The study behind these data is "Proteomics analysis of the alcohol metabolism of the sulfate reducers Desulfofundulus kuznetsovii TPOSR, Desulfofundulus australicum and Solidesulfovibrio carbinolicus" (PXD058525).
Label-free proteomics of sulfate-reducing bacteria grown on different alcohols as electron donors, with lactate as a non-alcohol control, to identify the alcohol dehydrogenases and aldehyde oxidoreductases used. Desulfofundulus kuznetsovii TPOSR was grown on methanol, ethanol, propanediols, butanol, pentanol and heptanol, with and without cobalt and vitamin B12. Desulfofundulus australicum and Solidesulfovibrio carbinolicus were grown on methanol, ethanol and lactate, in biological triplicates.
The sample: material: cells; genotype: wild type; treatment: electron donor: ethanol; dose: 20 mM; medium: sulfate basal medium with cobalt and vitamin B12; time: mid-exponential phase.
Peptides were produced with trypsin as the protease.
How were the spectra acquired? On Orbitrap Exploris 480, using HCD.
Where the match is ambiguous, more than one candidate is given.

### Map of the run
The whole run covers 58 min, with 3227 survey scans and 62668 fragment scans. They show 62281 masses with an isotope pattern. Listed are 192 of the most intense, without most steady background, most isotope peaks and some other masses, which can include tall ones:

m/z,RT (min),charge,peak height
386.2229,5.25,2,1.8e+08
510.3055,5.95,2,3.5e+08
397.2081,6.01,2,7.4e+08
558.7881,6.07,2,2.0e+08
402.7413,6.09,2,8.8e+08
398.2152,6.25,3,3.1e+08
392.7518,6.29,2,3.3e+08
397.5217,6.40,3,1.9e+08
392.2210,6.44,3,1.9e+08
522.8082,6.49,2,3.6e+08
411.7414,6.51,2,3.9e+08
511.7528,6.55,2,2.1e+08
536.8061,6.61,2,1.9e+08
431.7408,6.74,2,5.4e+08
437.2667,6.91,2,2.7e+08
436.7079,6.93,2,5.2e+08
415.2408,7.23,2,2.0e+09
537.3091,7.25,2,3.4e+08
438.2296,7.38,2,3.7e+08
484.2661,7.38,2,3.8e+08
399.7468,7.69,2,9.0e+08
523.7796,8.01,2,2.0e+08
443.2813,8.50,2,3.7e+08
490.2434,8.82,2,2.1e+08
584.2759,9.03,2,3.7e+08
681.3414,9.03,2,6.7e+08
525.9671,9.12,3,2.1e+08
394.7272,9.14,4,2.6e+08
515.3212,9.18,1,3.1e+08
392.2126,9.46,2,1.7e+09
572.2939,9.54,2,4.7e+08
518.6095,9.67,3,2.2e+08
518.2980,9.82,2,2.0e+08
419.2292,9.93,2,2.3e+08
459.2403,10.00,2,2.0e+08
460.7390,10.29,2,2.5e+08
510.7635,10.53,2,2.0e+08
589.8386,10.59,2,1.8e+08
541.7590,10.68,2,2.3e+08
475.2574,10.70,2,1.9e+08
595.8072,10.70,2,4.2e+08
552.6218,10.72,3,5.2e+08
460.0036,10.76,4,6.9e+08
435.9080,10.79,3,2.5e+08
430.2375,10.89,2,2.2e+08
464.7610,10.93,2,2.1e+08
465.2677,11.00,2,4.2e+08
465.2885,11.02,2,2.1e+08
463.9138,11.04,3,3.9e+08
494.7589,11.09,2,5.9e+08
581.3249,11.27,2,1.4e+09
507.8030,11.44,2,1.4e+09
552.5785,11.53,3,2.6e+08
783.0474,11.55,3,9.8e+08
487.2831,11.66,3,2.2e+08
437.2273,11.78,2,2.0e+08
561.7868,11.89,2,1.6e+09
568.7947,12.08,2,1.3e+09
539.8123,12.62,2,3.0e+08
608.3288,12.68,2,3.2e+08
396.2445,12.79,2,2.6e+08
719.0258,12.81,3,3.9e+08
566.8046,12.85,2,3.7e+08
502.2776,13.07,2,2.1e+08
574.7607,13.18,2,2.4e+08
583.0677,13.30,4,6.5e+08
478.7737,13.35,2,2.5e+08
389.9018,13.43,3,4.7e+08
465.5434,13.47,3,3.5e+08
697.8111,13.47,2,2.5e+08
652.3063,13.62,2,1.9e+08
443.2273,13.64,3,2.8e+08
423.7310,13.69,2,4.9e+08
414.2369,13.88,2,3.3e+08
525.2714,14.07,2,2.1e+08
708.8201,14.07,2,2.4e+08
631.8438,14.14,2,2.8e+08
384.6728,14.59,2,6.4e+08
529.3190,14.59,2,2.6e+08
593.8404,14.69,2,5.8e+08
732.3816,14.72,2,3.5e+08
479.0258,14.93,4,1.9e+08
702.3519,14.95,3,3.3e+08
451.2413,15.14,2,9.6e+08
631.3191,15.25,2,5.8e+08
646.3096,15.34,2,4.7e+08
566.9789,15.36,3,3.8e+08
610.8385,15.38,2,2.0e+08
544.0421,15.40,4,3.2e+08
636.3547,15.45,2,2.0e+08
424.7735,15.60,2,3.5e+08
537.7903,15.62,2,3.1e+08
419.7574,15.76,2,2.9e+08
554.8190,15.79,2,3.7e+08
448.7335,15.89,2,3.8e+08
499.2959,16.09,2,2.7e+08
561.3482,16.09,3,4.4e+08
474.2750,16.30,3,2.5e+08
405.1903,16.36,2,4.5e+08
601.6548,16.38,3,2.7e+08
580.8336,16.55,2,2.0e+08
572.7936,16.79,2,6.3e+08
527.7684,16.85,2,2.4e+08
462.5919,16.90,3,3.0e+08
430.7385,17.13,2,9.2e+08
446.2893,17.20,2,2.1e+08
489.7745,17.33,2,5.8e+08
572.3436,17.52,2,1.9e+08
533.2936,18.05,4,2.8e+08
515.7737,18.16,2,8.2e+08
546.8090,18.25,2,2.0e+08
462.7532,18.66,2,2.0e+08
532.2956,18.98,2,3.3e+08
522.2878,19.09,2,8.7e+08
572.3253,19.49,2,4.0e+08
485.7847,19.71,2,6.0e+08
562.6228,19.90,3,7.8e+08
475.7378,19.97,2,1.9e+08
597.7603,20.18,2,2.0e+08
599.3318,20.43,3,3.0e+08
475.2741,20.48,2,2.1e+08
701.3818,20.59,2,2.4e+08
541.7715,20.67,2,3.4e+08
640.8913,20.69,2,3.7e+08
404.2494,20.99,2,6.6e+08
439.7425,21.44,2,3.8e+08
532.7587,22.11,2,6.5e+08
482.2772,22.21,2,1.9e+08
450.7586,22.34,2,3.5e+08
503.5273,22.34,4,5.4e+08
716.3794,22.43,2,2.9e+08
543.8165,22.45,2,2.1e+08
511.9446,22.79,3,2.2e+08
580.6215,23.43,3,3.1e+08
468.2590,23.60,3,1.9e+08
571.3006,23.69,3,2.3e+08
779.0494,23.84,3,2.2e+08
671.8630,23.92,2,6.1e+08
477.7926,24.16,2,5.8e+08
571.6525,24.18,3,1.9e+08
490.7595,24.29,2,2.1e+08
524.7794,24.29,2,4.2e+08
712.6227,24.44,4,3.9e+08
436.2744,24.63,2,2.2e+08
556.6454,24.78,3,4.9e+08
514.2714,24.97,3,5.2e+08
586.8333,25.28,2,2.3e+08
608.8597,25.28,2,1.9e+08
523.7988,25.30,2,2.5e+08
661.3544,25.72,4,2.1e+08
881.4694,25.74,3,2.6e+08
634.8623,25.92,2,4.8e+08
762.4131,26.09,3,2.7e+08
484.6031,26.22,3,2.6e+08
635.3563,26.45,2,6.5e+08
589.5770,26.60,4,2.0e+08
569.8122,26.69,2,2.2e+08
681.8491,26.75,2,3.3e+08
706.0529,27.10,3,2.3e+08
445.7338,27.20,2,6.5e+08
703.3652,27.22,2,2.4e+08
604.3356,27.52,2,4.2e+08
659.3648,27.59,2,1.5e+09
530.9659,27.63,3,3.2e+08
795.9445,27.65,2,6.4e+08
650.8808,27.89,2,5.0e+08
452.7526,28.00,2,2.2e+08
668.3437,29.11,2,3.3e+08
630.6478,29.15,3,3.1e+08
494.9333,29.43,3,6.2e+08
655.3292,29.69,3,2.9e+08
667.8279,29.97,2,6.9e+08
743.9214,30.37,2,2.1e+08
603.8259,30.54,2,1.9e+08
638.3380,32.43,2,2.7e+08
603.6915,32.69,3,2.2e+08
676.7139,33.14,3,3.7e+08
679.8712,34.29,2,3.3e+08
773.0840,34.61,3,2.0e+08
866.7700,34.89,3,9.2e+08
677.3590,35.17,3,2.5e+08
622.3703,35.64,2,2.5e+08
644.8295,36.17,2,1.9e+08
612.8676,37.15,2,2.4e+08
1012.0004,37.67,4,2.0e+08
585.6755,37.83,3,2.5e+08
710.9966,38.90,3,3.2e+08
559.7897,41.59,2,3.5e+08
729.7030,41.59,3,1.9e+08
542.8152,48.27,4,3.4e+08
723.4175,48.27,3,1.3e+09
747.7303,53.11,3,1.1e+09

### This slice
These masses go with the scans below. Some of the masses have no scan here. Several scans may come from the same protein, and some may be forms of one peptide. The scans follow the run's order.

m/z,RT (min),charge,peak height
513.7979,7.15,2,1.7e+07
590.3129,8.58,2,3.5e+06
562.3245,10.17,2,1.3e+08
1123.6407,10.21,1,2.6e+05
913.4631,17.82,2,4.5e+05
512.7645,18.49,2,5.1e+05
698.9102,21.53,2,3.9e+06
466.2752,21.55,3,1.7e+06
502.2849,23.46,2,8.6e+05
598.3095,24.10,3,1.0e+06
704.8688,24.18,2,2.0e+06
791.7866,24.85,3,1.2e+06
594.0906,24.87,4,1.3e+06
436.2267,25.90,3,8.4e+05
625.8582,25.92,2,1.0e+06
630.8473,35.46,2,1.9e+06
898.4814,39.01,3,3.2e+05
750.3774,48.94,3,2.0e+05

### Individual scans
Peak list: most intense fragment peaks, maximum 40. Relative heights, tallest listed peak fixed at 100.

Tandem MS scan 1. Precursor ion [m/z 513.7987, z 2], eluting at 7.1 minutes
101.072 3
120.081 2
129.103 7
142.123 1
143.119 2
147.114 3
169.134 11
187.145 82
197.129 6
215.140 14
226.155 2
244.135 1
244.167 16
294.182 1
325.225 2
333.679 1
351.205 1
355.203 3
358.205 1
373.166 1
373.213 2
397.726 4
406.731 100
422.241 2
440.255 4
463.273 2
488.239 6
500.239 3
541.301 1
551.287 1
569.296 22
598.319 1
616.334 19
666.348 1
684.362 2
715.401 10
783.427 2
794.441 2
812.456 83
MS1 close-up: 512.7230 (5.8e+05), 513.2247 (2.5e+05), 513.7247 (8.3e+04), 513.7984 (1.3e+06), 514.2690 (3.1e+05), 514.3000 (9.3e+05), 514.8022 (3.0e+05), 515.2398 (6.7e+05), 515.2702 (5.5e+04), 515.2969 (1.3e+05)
Peak assignments:
m/z 406.731: y7²⁺
m/z 812.456: y7
m/z 187.145: a2
m/z 569.296: int PVKDE
m/z 616.334: y5
m/z 244.167: y2
m/z 215.140: b2
m/z 715.401: y6
m/z 129.103: y1-H2O
m/z 488.239: y4
m/z 197.129: b2-H2O
m/z 440.255: int PVKD
m/z 397.726: y7-H2O²⁺
m/z 355.203: y3-H2O
m/z 147.114: y1
m/z 794.441: y7-H2O
m/z 226.155: y2-H2O
m/z 325.225: int PVK
m/z 463.273: y8²⁺
m/z 783.427: b7
m/z 373.213: y3
m/z 598.319: y5-H2O
m/z 666.348: int PVKDEP
m/z 294.182: b3-H2O
m/z 358.205: y6²⁺
Peptide: TIPVKDEPK
Match probability: 0.99
Source protein: Adenylyl-sulfate reductase subunit alpha (aprA, A0A4P6HRV0, Solidesulfovibrio carbinolicus)

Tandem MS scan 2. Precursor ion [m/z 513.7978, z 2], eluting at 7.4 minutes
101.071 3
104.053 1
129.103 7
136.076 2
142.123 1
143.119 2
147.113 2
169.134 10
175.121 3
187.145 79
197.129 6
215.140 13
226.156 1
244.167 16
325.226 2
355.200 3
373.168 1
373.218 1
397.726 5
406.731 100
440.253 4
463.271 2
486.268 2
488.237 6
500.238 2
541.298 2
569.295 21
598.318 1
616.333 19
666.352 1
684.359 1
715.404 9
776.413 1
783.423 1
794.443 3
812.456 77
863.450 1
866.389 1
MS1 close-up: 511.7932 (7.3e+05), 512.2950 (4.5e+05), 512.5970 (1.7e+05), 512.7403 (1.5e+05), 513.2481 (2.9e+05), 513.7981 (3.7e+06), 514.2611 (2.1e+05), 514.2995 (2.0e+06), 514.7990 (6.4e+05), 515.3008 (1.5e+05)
The same precursor as scan 1 and at about the same time. The peaks in common include scan 1's y1, y2, y4, y5, y6, y7, y7²⁺ and y8²⁺.
Peak assignments:
m/z 406.731: y7²⁺
m/z 187.145: a2
m/z 812.456: y7
m/z 569.295: int PVKDE
m/z 616.333: y5
m/z 244.167: y2
m/z 215.140: b2
m/z 715.404: y6
m/z 129.103: y1-H2O
m/z 488.237: y4
m/z 197.129: b2-H2O
m/z 397.726: y7-H2O²⁺
m/z 440.253: int PVKD
m/z 355.200: y3-H2O
m/z 794.443: y7-H2O
m/z 325.226: int PVK
m/z 147.113: y1
m/z 463.271: y8²⁺
m/z 666.352: int PVKDEP
m/z 598.318: y5-H2O
m/z 863.450: b8-NH3
m/z 783.423: b7
m/z 226.156: y2-H2O
Peptide: TIPVKDEPK
Match probability: 0.99
Source protein: Adenylyl-sulfate reductase subunit alpha (aprA, A0A4P6HRV0, Solidesulfovibrio carbinolicus)

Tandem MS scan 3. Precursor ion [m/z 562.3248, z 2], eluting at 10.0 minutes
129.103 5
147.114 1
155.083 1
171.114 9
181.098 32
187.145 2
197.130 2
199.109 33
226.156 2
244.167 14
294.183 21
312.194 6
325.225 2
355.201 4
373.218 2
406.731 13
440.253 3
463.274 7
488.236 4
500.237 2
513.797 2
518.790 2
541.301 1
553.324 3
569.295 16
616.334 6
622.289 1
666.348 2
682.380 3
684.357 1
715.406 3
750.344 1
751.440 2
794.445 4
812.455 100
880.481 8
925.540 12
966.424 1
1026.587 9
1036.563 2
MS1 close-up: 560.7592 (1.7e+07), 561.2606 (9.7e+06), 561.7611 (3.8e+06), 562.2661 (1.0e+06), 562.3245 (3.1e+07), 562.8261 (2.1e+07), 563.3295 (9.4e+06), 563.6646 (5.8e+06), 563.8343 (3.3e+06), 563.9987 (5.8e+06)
Relative to scan 1, the neutral mass is about 97.05 Da heavier. The peaks in common include scan 1's y1, y2, y4, y5, y6, y7, y7²⁺ and y8²⁺. Moved by the same mass: that scan's b2 to 312.194 (b3 here), b7 to 880.481 (b8 here).
Peak assignments:
m/z 812.455: y7
m/z 199.109: b2
m/z 181.098: b2-H2O
m/z 294.183: b3-H2O
m/z 569.295: int PVKDE
m/z 244.167: y2
m/z 406.731: y7²⁺
m/z 925.540: y8
m/z 1026.587: y9
m/z 171.114: a2
m/z 880.481: b8
m/z 463.274: y8²⁺
m/z 312.194: b3
m/z 616.334: y5
m/z 129.103: y1-H2O
m/z 794.445: y7-H2O
m/z 355.201: y3-H2O
m/z 488.236: y4
m/z 715.406: y6
m/z 440.253: int PVKD
m/z 553.324: parent-H2O²⁺
m/z 325.225: int PVK
m/z 226.156: y2-H2O
m/z 197.130: int PV
m/z 751.440: b7
m/z 666.348: int PVKDEP
m/z 513.797: y9²⁺
m/z 147.114: y1
Peptide: PTIPVKDEPK
Match probability: 0.99
Source protein: Adenylyl-sulfate reductase subunit alpha (aprA, A0A4P6HRV0, Solidesulfovibrio carbinolicus)

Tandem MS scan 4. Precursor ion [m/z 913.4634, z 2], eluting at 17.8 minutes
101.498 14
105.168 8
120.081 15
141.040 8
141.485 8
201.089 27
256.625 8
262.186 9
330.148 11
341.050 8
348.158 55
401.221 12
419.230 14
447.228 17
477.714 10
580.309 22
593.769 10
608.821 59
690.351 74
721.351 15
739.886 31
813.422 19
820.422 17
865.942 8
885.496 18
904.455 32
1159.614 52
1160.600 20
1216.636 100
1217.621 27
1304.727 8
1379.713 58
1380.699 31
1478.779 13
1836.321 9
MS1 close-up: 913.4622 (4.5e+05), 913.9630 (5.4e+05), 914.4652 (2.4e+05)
Peak assignments:
m/z 1216.636: y13
m/z 690.351: y14²⁺
m/z 608.821: y13²⁺
m/z 1379.713: y14
m/z 348.158: b3
m/z 1159.614: y12
m/z 904.455: parent-H2O²⁺
m/z 739.886: y15²⁺
m/z 201.089: b2
m/z 580.309: y12²⁺
m/z 813.422: y16²⁺
m/z 820.422: y8
m/z 447.228: b4
m/z 120.081: F immonium
m/z 721.351: y7
m/z 419.230: a4
m/z 1478.779: y15
m/z 330.148: b3-H2O
Peptide: EAFVYGPGGKVTGETASR
Match probability: 0.90
Source protein: Membrane protein 6-pyruvoyl-tetrahydropterin synthase-related domain-containing protein (C3Y92_01345, A0A4P6HHX3, Solidesulfovibrio carbinolicus)

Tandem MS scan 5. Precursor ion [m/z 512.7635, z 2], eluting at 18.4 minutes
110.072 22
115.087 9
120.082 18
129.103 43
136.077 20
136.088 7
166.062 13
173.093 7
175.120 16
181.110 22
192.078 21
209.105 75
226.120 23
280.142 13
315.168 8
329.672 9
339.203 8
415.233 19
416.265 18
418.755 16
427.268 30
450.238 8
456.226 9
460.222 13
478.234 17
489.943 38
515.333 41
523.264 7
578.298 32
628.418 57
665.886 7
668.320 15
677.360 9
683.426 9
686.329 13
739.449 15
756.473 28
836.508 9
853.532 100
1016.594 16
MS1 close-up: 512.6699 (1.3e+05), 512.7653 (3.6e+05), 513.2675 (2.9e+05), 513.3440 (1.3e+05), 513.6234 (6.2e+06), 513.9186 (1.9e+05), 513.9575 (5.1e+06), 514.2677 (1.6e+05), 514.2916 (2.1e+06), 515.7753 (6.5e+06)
Peak assignments:
m/z 129.103: y1-H2O
m/z 578.298: y6
m/z 136.077: Y immonium
m/z 415.233: y5
m/z 120.082: F immonium
m/z 677.360: y7
m/z 173.093: a2
Peptide: EAFVYGPGGK
Match probability: 0.70
Source protein: Membrane protein 6-pyruvoyl-tetrahydropterin synthase-related domain-containing protein (C3Y92_01345, A0A4P6HHX3, Solidesulfovibrio carbinolicus), if the peptide is right
Probable co-eluting peptide: AHADKYPQLVQLR (3+), giving y1 175.120, b2 209.105, b3 280.142, y3 416.265, y4 515.333, b5 523.264, y5 628.418, b6 686.329, y6 756.473, y8 1016.594

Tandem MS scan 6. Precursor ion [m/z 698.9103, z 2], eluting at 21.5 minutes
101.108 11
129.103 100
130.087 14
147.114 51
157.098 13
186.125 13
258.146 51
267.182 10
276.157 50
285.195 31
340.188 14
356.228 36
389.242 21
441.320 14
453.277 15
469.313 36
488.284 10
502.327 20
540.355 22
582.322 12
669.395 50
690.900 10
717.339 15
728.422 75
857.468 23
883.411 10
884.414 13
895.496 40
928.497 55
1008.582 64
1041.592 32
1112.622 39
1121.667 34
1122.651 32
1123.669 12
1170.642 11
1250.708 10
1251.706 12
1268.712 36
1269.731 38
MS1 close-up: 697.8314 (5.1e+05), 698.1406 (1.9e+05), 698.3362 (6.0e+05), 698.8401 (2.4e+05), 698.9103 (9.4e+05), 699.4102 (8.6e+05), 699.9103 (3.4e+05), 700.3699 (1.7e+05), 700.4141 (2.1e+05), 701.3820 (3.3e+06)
Peak assignments:
m/z 129.103: y1-H2O
m/z 728.422: y6
m/z 1008.582: b10
m/z 928.497: y8
m/z 147.114: y1
m/z 258.146: y2-H2O
m/z 276.157: y2
m/z 669.395: b7
m/z 895.496: b9
m/z 1112.622: y10
m/z 469.313: b5
m/z 1268.712: y12
m/z 356.228: b4
m/z 1121.667: b11
m/z 1041.592: y9
m/z 285.195: b3
m/z 857.468: y7
m/z 540.355: b6
m/z 389.242: y3
m/z 502.327: y4
m/z 453.277: int PELI
m/z 130.087: y1-NH3
m/z 340.188: int PEL
m/z 441.320: a5
m/z 157.098: int GV
m/z 186.125: b2
m/z 1251.706: y12-NH3
m/z 101.108: a1
m/z 1250.708: b12
m/z 267.182: b3-H2O
Peptide: KGVALAEPELIEK
Match probability: 0.99
Source protein: Adenylyl-sulfate reductase subunit alpha (aprA, A0A4P6HRV0, Solidesulfovibrio carbinolicus)

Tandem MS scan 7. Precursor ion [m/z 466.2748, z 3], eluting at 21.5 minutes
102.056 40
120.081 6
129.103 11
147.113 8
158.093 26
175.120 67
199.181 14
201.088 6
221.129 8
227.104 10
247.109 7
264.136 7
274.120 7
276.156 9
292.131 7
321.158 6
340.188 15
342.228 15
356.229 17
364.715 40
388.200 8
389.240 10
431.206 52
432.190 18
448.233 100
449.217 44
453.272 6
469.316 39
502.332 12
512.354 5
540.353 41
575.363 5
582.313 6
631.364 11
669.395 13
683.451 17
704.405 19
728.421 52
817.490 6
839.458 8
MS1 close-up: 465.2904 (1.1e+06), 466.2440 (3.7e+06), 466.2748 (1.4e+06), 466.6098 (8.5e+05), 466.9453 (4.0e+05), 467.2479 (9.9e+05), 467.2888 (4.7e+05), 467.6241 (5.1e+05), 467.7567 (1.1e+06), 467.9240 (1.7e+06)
The same neutral mass as scan 6, in a different charge state and at about the same time. Recurring here: that scan's b4, b5, b6, b7, y1, y2, y3 and y6.
Peak assignments:
m/z 728.421: y6
m/z 540.353: b6
m/z 102.056: E immonium
m/z 364.715: y6²⁺
m/z 469.316: b5
m/z 356.229: b4
m/z 340.188: int PEL
m/z 669.395: b7
m/z 129.103: y1-H2O
m/z 631.364: y5
m/z 389.240: y3
m/z 276.156: y2
m/z 839.458: y7-H2O
m/z 147.113: y1
m/z 582.313: int PELIE
m/z 453.272: int PELI
m/z 512.354: a6
Peptide: KGVALAEPELIEK
Match probability: 0.99
Source protein: Adenylyl-sulfate reductase subunit alpha (aprA, A0A4P6HRV0, Solidesulfovibrio carbinolicus)

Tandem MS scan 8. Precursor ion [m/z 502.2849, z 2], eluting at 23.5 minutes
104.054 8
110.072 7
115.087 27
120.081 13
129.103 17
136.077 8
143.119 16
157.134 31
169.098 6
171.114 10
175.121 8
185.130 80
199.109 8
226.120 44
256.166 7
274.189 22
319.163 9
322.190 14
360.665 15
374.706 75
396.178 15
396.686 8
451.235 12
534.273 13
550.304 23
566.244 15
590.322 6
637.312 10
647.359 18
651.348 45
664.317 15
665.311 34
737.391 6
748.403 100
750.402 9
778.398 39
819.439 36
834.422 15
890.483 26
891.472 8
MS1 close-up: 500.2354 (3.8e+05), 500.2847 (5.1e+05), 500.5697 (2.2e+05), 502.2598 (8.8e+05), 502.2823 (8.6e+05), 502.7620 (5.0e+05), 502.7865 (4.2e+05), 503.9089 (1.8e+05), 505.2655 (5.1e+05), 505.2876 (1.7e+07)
Peak assignments:
m/z 748.403: y6
m/z 185.130: b2
m/z 374.706: y6²⁺
m/z 651.348: y5
m/z 819.439: y7
m/z 157.134: a2
m/z 890.483: y8
m/z 550.304: y4
m/z 322.190: y2
m/z 120.081: F immonium
m/z 451.235: y3
m/z 171.114: int PT-CO
m/z 175.121: y1
m/z 199.109: int PT
m/z 256.166: b3
m/z 169.098: int AP
Peptide: LAAPTVEFR
Match probability: 0.99
Source protein: Membrane protein 6-pyruvoyl-tetrahydropterin synthase-related domain-containing protein (C3Y92_01345, A0A4P6HHX3, Solidesulfovibrio carbinolicus)

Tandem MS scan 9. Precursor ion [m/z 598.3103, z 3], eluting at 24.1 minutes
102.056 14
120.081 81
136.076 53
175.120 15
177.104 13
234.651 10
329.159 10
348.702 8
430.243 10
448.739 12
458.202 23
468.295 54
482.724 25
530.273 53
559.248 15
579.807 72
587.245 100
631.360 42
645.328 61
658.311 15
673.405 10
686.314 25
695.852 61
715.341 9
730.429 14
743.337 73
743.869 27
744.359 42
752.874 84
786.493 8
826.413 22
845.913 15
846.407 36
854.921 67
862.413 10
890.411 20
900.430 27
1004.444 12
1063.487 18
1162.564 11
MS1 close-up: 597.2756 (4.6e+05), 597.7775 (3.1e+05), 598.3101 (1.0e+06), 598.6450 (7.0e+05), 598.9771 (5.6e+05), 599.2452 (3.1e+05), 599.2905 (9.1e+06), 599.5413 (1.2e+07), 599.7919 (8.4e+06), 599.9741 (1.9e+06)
Peak assignments:
m/z 468.295: y4
m/z 136.076: Y immonium
m/z 631.360: y5
m/z 900.430: b8
m/z 1063.487: b9
m/z 175.120: y1
m/z 730.429: y6
m/z 102.056: E immonium
m/z 1162.564: b10
m/z 234.651: y4²⁺
Peptide: LRPGMDTEYVYPVPR
Match probability: 0.90
Source protein: Membrane protein 6-pyruvoyl-tetrahydropterin synthase-related domain-containing protein (C3Y92_01345, A0A4P6HHX3, Solidesulfovibrio carbinolicus)
Probable co-eluting peptide: RGDEEVGFNTMVYAEHEVRR (4+), giving b3 329.159, b4 458.202, b5 587.245, b6 686.314, b7 743.337, b8 890.411, b9 1004.444

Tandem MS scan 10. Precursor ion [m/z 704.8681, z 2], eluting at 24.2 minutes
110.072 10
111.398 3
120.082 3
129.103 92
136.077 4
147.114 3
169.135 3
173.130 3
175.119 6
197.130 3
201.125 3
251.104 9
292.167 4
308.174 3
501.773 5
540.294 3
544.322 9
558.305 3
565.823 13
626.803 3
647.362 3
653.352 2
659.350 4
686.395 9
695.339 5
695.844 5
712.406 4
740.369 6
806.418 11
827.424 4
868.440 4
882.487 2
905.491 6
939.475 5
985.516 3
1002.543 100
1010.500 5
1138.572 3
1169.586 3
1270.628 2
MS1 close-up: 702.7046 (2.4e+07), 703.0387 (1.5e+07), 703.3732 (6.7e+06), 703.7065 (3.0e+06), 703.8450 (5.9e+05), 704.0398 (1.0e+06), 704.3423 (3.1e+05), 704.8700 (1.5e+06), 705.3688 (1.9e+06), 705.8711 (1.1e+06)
Peak assignments:
m/z 1002.543: y9
m/z 565.823: y10²⁺
m/z 806.418: y7
m/z 251.104: a2
m/z 544.322: y5
m/z 175.119: y1
m/z 905.491: y8
m/z 501.773: y9²⁺
m/z 136.077: Y immonium
m/z 292.167: int YK
m/z 659.350: y6
m/z 169.135: int PV-CO
m/z 120.082: F immonium
m/z 985.516: y9-NH3
m/z 197.130: int PV
Peptide: DYKPVFDANLAR
Match probability: 0.99
Source protein: Membrane protein 6-pyruvoyl-tetrahydropterin synthase-related domain-containing protein (C3Y92_01345, A0A4P6HHX3, Solidesulfovibrio carbinolicus)

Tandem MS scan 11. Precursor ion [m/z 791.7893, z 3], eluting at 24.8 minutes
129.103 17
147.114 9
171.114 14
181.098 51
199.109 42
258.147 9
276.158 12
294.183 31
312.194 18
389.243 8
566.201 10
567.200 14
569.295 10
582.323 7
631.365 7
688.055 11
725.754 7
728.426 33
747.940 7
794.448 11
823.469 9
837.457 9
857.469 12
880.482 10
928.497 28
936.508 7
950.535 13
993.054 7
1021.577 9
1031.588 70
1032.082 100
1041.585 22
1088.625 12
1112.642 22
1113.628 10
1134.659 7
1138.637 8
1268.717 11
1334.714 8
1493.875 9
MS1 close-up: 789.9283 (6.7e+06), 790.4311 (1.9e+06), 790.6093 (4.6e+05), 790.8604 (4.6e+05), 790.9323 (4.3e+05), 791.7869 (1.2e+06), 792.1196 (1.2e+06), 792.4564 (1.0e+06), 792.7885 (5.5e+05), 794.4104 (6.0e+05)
Relative to scan 6, this peptide measures about 976.54 Da heavier. Recurring here: scan 6's y2, y3, y6, y7, y8, y9, y10 and y12.
Peak assignments:
m/z 1032.082: y19²⁺+i
m/z 1031.588: y19²⁺
m/z 181.098: b2-H2O
m/z 199.109: b2
m/z 728.426: y6
m/z 294.183: b3-H2O
m/z 928.497: y8
m/z 1112.642: y10
m/z 1041.585: y9
m/z 312.194: b3
m/z 129.103: y1-H2O
m/z 171.114: a2
m/z 276.158: y2
m/z 1088.625: b10-NH3
m/z 857.469: y7
m/z 1268.717: y12
m/z 688.055: y19³⁺
m/z 569.295: int PVKDE
m/z 880.482: b8
m/z 147.114: y1
m/z 258.147: y2-H2O
m/z 823.469: b16²⁺
m/z 1493.875: y14
m/z 389.243: y3
m/z 1138.637: y21²⁺
m/z 993.054: b19²⁺
m/z 631.365: y5
m/z 725.754: y20³⁺
m/z 936.508: b18²⁺
Peptide: PTIPVKDEPKGVALAEPELIEK
Match probability: 0.99
Source protein: Adenylyl-sulfate reductase subunit alpha (aprA, A0A4P6HRV0, Solidesulfovibrio carbinolicus)

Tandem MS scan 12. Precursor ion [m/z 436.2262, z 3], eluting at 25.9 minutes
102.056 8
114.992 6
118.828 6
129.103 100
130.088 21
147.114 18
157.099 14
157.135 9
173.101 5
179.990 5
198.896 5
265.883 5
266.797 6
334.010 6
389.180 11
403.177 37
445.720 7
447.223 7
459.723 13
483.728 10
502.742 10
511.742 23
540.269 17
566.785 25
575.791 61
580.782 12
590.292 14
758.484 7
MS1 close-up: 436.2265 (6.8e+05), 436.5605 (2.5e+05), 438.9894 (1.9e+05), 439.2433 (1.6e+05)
Peak assignments:
m/z 129.103: a2
m/z 575.791: y10²⁺
m/z 566.785: y10-H2O²⁺
m/z 130.088: y1-NH3
m/z 147.114: y1
m/z 540.269: y9²⁺
m/z 157.099: b2
m/z 483.728: y8²⁺
m/z 102.056: E immonium
Peptide: GVALAEPELIEK and a calcium ion in place of two protons (+37.947 Da), position not fixed by the fragments
Match probability: 0.40
Source protein: Adenylyl-sulfate reductase subunit alpha (aprA, A0A4P6HRV0, Solidesulfovibrio carbinolicus), if the peptide is right

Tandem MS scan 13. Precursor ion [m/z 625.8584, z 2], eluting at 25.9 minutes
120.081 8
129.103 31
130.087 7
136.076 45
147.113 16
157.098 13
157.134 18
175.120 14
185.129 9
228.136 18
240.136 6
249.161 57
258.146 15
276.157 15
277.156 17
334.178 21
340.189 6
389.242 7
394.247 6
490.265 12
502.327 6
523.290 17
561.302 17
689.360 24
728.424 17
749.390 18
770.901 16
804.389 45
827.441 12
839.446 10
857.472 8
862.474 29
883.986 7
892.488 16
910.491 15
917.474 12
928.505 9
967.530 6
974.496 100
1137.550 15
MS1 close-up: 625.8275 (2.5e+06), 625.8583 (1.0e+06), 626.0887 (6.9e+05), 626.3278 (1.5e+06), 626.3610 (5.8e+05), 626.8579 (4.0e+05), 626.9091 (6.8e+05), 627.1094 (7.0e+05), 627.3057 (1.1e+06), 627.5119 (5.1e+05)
Peak assignments: no ion series assigned
Peptide: none found

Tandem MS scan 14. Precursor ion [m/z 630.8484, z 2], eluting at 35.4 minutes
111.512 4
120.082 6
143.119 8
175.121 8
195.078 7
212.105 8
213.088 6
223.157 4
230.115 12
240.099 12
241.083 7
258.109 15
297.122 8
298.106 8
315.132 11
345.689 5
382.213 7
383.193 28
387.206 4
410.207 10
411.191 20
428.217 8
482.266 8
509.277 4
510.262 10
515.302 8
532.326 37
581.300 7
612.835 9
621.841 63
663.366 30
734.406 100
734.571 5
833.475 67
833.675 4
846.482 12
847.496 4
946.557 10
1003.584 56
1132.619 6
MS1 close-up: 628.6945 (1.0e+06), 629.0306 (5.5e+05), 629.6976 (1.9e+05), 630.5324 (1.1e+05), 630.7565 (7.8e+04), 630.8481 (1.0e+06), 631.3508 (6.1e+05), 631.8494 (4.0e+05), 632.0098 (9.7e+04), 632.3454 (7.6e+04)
Peak assignments:
m/z 734.406: y6
m/z 833.475: y7
m/z 621.841: parent-H2O²⁺
m/z 1003.584: y9
m/z 532.326: y4
m/z 663.366: y5
m/z 411.191: b4-NH3
m/z 258.109: b2
m/z 240.099: b2-H2O
m/z 230.115: a2
m/z 315.132: b3
m/z 410.207: b4-H2O
m/z 510.262: b5-NH3
m/z 946.557: y8
m/z 175.121: y1
m/z 515.302: y4-NH3
m/z 298.106: b3-NH3
m/z 428.217: b4
m/z 297.122: b3-H2O
m/z 241.083: b2-NH3
m/z 581.300: b6-NH3
m/z 1132.619: y10
m/z 120.082: F immonium
m/z 509.277: b5-H2O
Peptide: QEGLVAMPLFR
Match probability: 0.99
Source protein: Membrane protein 6-pyruvoyl-tetrahydropterin synthase-related domain-containing protein (C3Y92_01345, A0A4P6HHX3, Solidesulfovibrio carbinolicus)

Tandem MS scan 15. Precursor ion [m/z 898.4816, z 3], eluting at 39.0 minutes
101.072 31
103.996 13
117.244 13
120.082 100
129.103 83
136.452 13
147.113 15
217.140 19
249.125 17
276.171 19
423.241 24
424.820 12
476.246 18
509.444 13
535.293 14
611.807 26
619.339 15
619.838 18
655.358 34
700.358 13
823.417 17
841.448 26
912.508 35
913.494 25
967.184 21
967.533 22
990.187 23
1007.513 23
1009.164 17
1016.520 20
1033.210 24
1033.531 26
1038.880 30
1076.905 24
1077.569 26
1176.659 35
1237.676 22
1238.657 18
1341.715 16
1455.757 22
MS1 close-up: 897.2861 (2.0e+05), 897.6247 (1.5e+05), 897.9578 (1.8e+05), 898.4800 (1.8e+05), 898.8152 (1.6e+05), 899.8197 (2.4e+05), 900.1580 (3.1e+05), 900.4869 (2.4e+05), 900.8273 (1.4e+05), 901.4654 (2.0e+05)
Peak assignments:
m/z 120.082: F immonium
m/z 1176.659: y21²⁺
m/z 912.508: y8
m/z 655.358: y5
m/z 101.072: Q immonium
m/z 841.448: y7
m/z 1455.757: b13
m/z 1237.676: y11
m/z 619.838: y11²⁺+i
m/z 823.417: y15-NH3²⁺
m/z 1341.715: b12
m/z 619.339: y11²⁺
Peptide: DPQPLTLHQTPINPEVASVYGFLR with an M+1 precursor
Match probability: 0.85
Source protein: Membrane protein 6-pyruvoyl-tetrahydropterin synthase-related domain-containing protein (C3Y92_01345, A0A4P6HHX3, Solidesulfovibrio carbinolicus)

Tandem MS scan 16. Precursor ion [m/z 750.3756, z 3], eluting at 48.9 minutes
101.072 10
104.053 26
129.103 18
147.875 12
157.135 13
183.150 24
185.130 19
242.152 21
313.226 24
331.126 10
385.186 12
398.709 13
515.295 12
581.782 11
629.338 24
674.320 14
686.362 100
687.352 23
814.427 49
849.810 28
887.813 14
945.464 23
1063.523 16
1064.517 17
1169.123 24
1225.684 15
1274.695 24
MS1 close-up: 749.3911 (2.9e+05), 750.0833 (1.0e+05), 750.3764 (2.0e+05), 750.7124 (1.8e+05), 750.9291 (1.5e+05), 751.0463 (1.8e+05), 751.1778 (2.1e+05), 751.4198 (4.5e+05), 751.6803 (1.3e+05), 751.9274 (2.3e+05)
Peak assignments:
m/z 686.362: y8
m/z 814.427: y9
m/z 104.053: M immonium
m/z 629.338: y7
m/z 945.464: y10
m/z 242.152: int VAA
m/z 1064.517: b10+i
m/z 1063.523: b10
m/z 674.320: b7
m/z 398.709: y9-H2O²⁺
m/z 515.295: y5
m/z 331.126: b4
m/z 101.072: a2
Peptide: AGSDPVFLEFVAAMQGGGPAATR
Match probability: 0.90
Source protein: Membrane protein 6-pyruvoyl-tetrahydropterin synthase-related domain-containing protein (C3Y92_01345, A0A4P6HHX3, Solidesulfovibrio carbinolicus)

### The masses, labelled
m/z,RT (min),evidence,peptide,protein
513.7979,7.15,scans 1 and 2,TIPVKDEPK,aprA
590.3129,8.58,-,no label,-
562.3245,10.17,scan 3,PTIPVKDEPK,aprA
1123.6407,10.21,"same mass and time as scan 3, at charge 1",PTIPVKDEPK,aprA
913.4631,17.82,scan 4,EAFVYGPGGKVTGETASR,Membrane protein 6-pyruvoyl-tetrahydropterin synthase-related domain-containing protein (A0A4P6HHX3)
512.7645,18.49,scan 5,EAFVYGPGGK (uncertain),"Membrane protein 6-pyruvoyl-tetrahydropterin synthase-related domain-containing protein (A0A4P6HHX3), if the peptide is right"
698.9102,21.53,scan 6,KGVALAEPELIEK,aprA
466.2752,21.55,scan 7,KGVALAEPELIEK,aprA
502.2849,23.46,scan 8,LAAPTVEFR,Membrane protein 6-pyruvoyl-tetrahydropterin synthase-related domain-containing protein (A0A4P6HHX3)
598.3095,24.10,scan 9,LRPGMDTEYVYPVPR,Membrane protein 6-pyruvoyl-tetrahydropterin synthase-related domain-containing protein (A0A4P6HHX3)
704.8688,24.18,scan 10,DYKPVFDANLAR,Membrane protein 6-pyruvoyl-tetrahydropterin synthase-related domain-containing protein (A0A4P6HHX3)
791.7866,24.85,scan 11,PTIPVKDEPKGVALAEPELIEK,aprA
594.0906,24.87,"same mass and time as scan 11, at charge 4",PTIPVKDEPKGVALAEPELIEK,aprA
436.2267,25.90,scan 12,"GVALAEPELIEK, carrying a calcium ion in place of two protons (+37.947 Da) at an undetermined site (only a guess)","aprA, if the peptide is right"
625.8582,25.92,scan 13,no label,-
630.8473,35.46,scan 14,QEGLVAMPLFR,Membrane protein 6-pyruvoyl-tetrahydropterin synthase-related domain-containing protein (A0A4P6HHX3)
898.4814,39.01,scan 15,DPQPLTLHQTPINPEVASVYGFLR with an M+1 precursor,Membrane protein 6-pyruvoyl-tetrahydropterin synthase-related domain-containing protein (A0A4P6HHX3)
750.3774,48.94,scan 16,AGSDPVFLEFVAAMQGGGPAATR,Membrane protein 6-pyruvoyl-tetrahydropterin synthase-related domain-containing protein (A0A4P6HHX3)

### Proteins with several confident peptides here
- Scans 1, 2, 3, 6, 7 and 11: 4 peptides of Adenylyl-sulfate reductase subunit alpha (aprA, A0A4P6HRV0, Solidesulfovibrio carbinolicus). These scans cover residues 2-23 of its 666 residues. Scan 12 may belong here too.
- Scans 4, 8, 9, 10, 14, 15 and 16: 7 peptides of Membrane protein 6-pyruvoyl-tetrahydropterin synthase-related domain-containing protein (C3Y92_01345, A0A4P6HHX3, Solidesulfovibrio carbinolicus). These scans cover residues 293-307, 442-465, 569-591, 648-670, 690-698 and 791-808 of its 960 residues. Scan 5 may belong here too.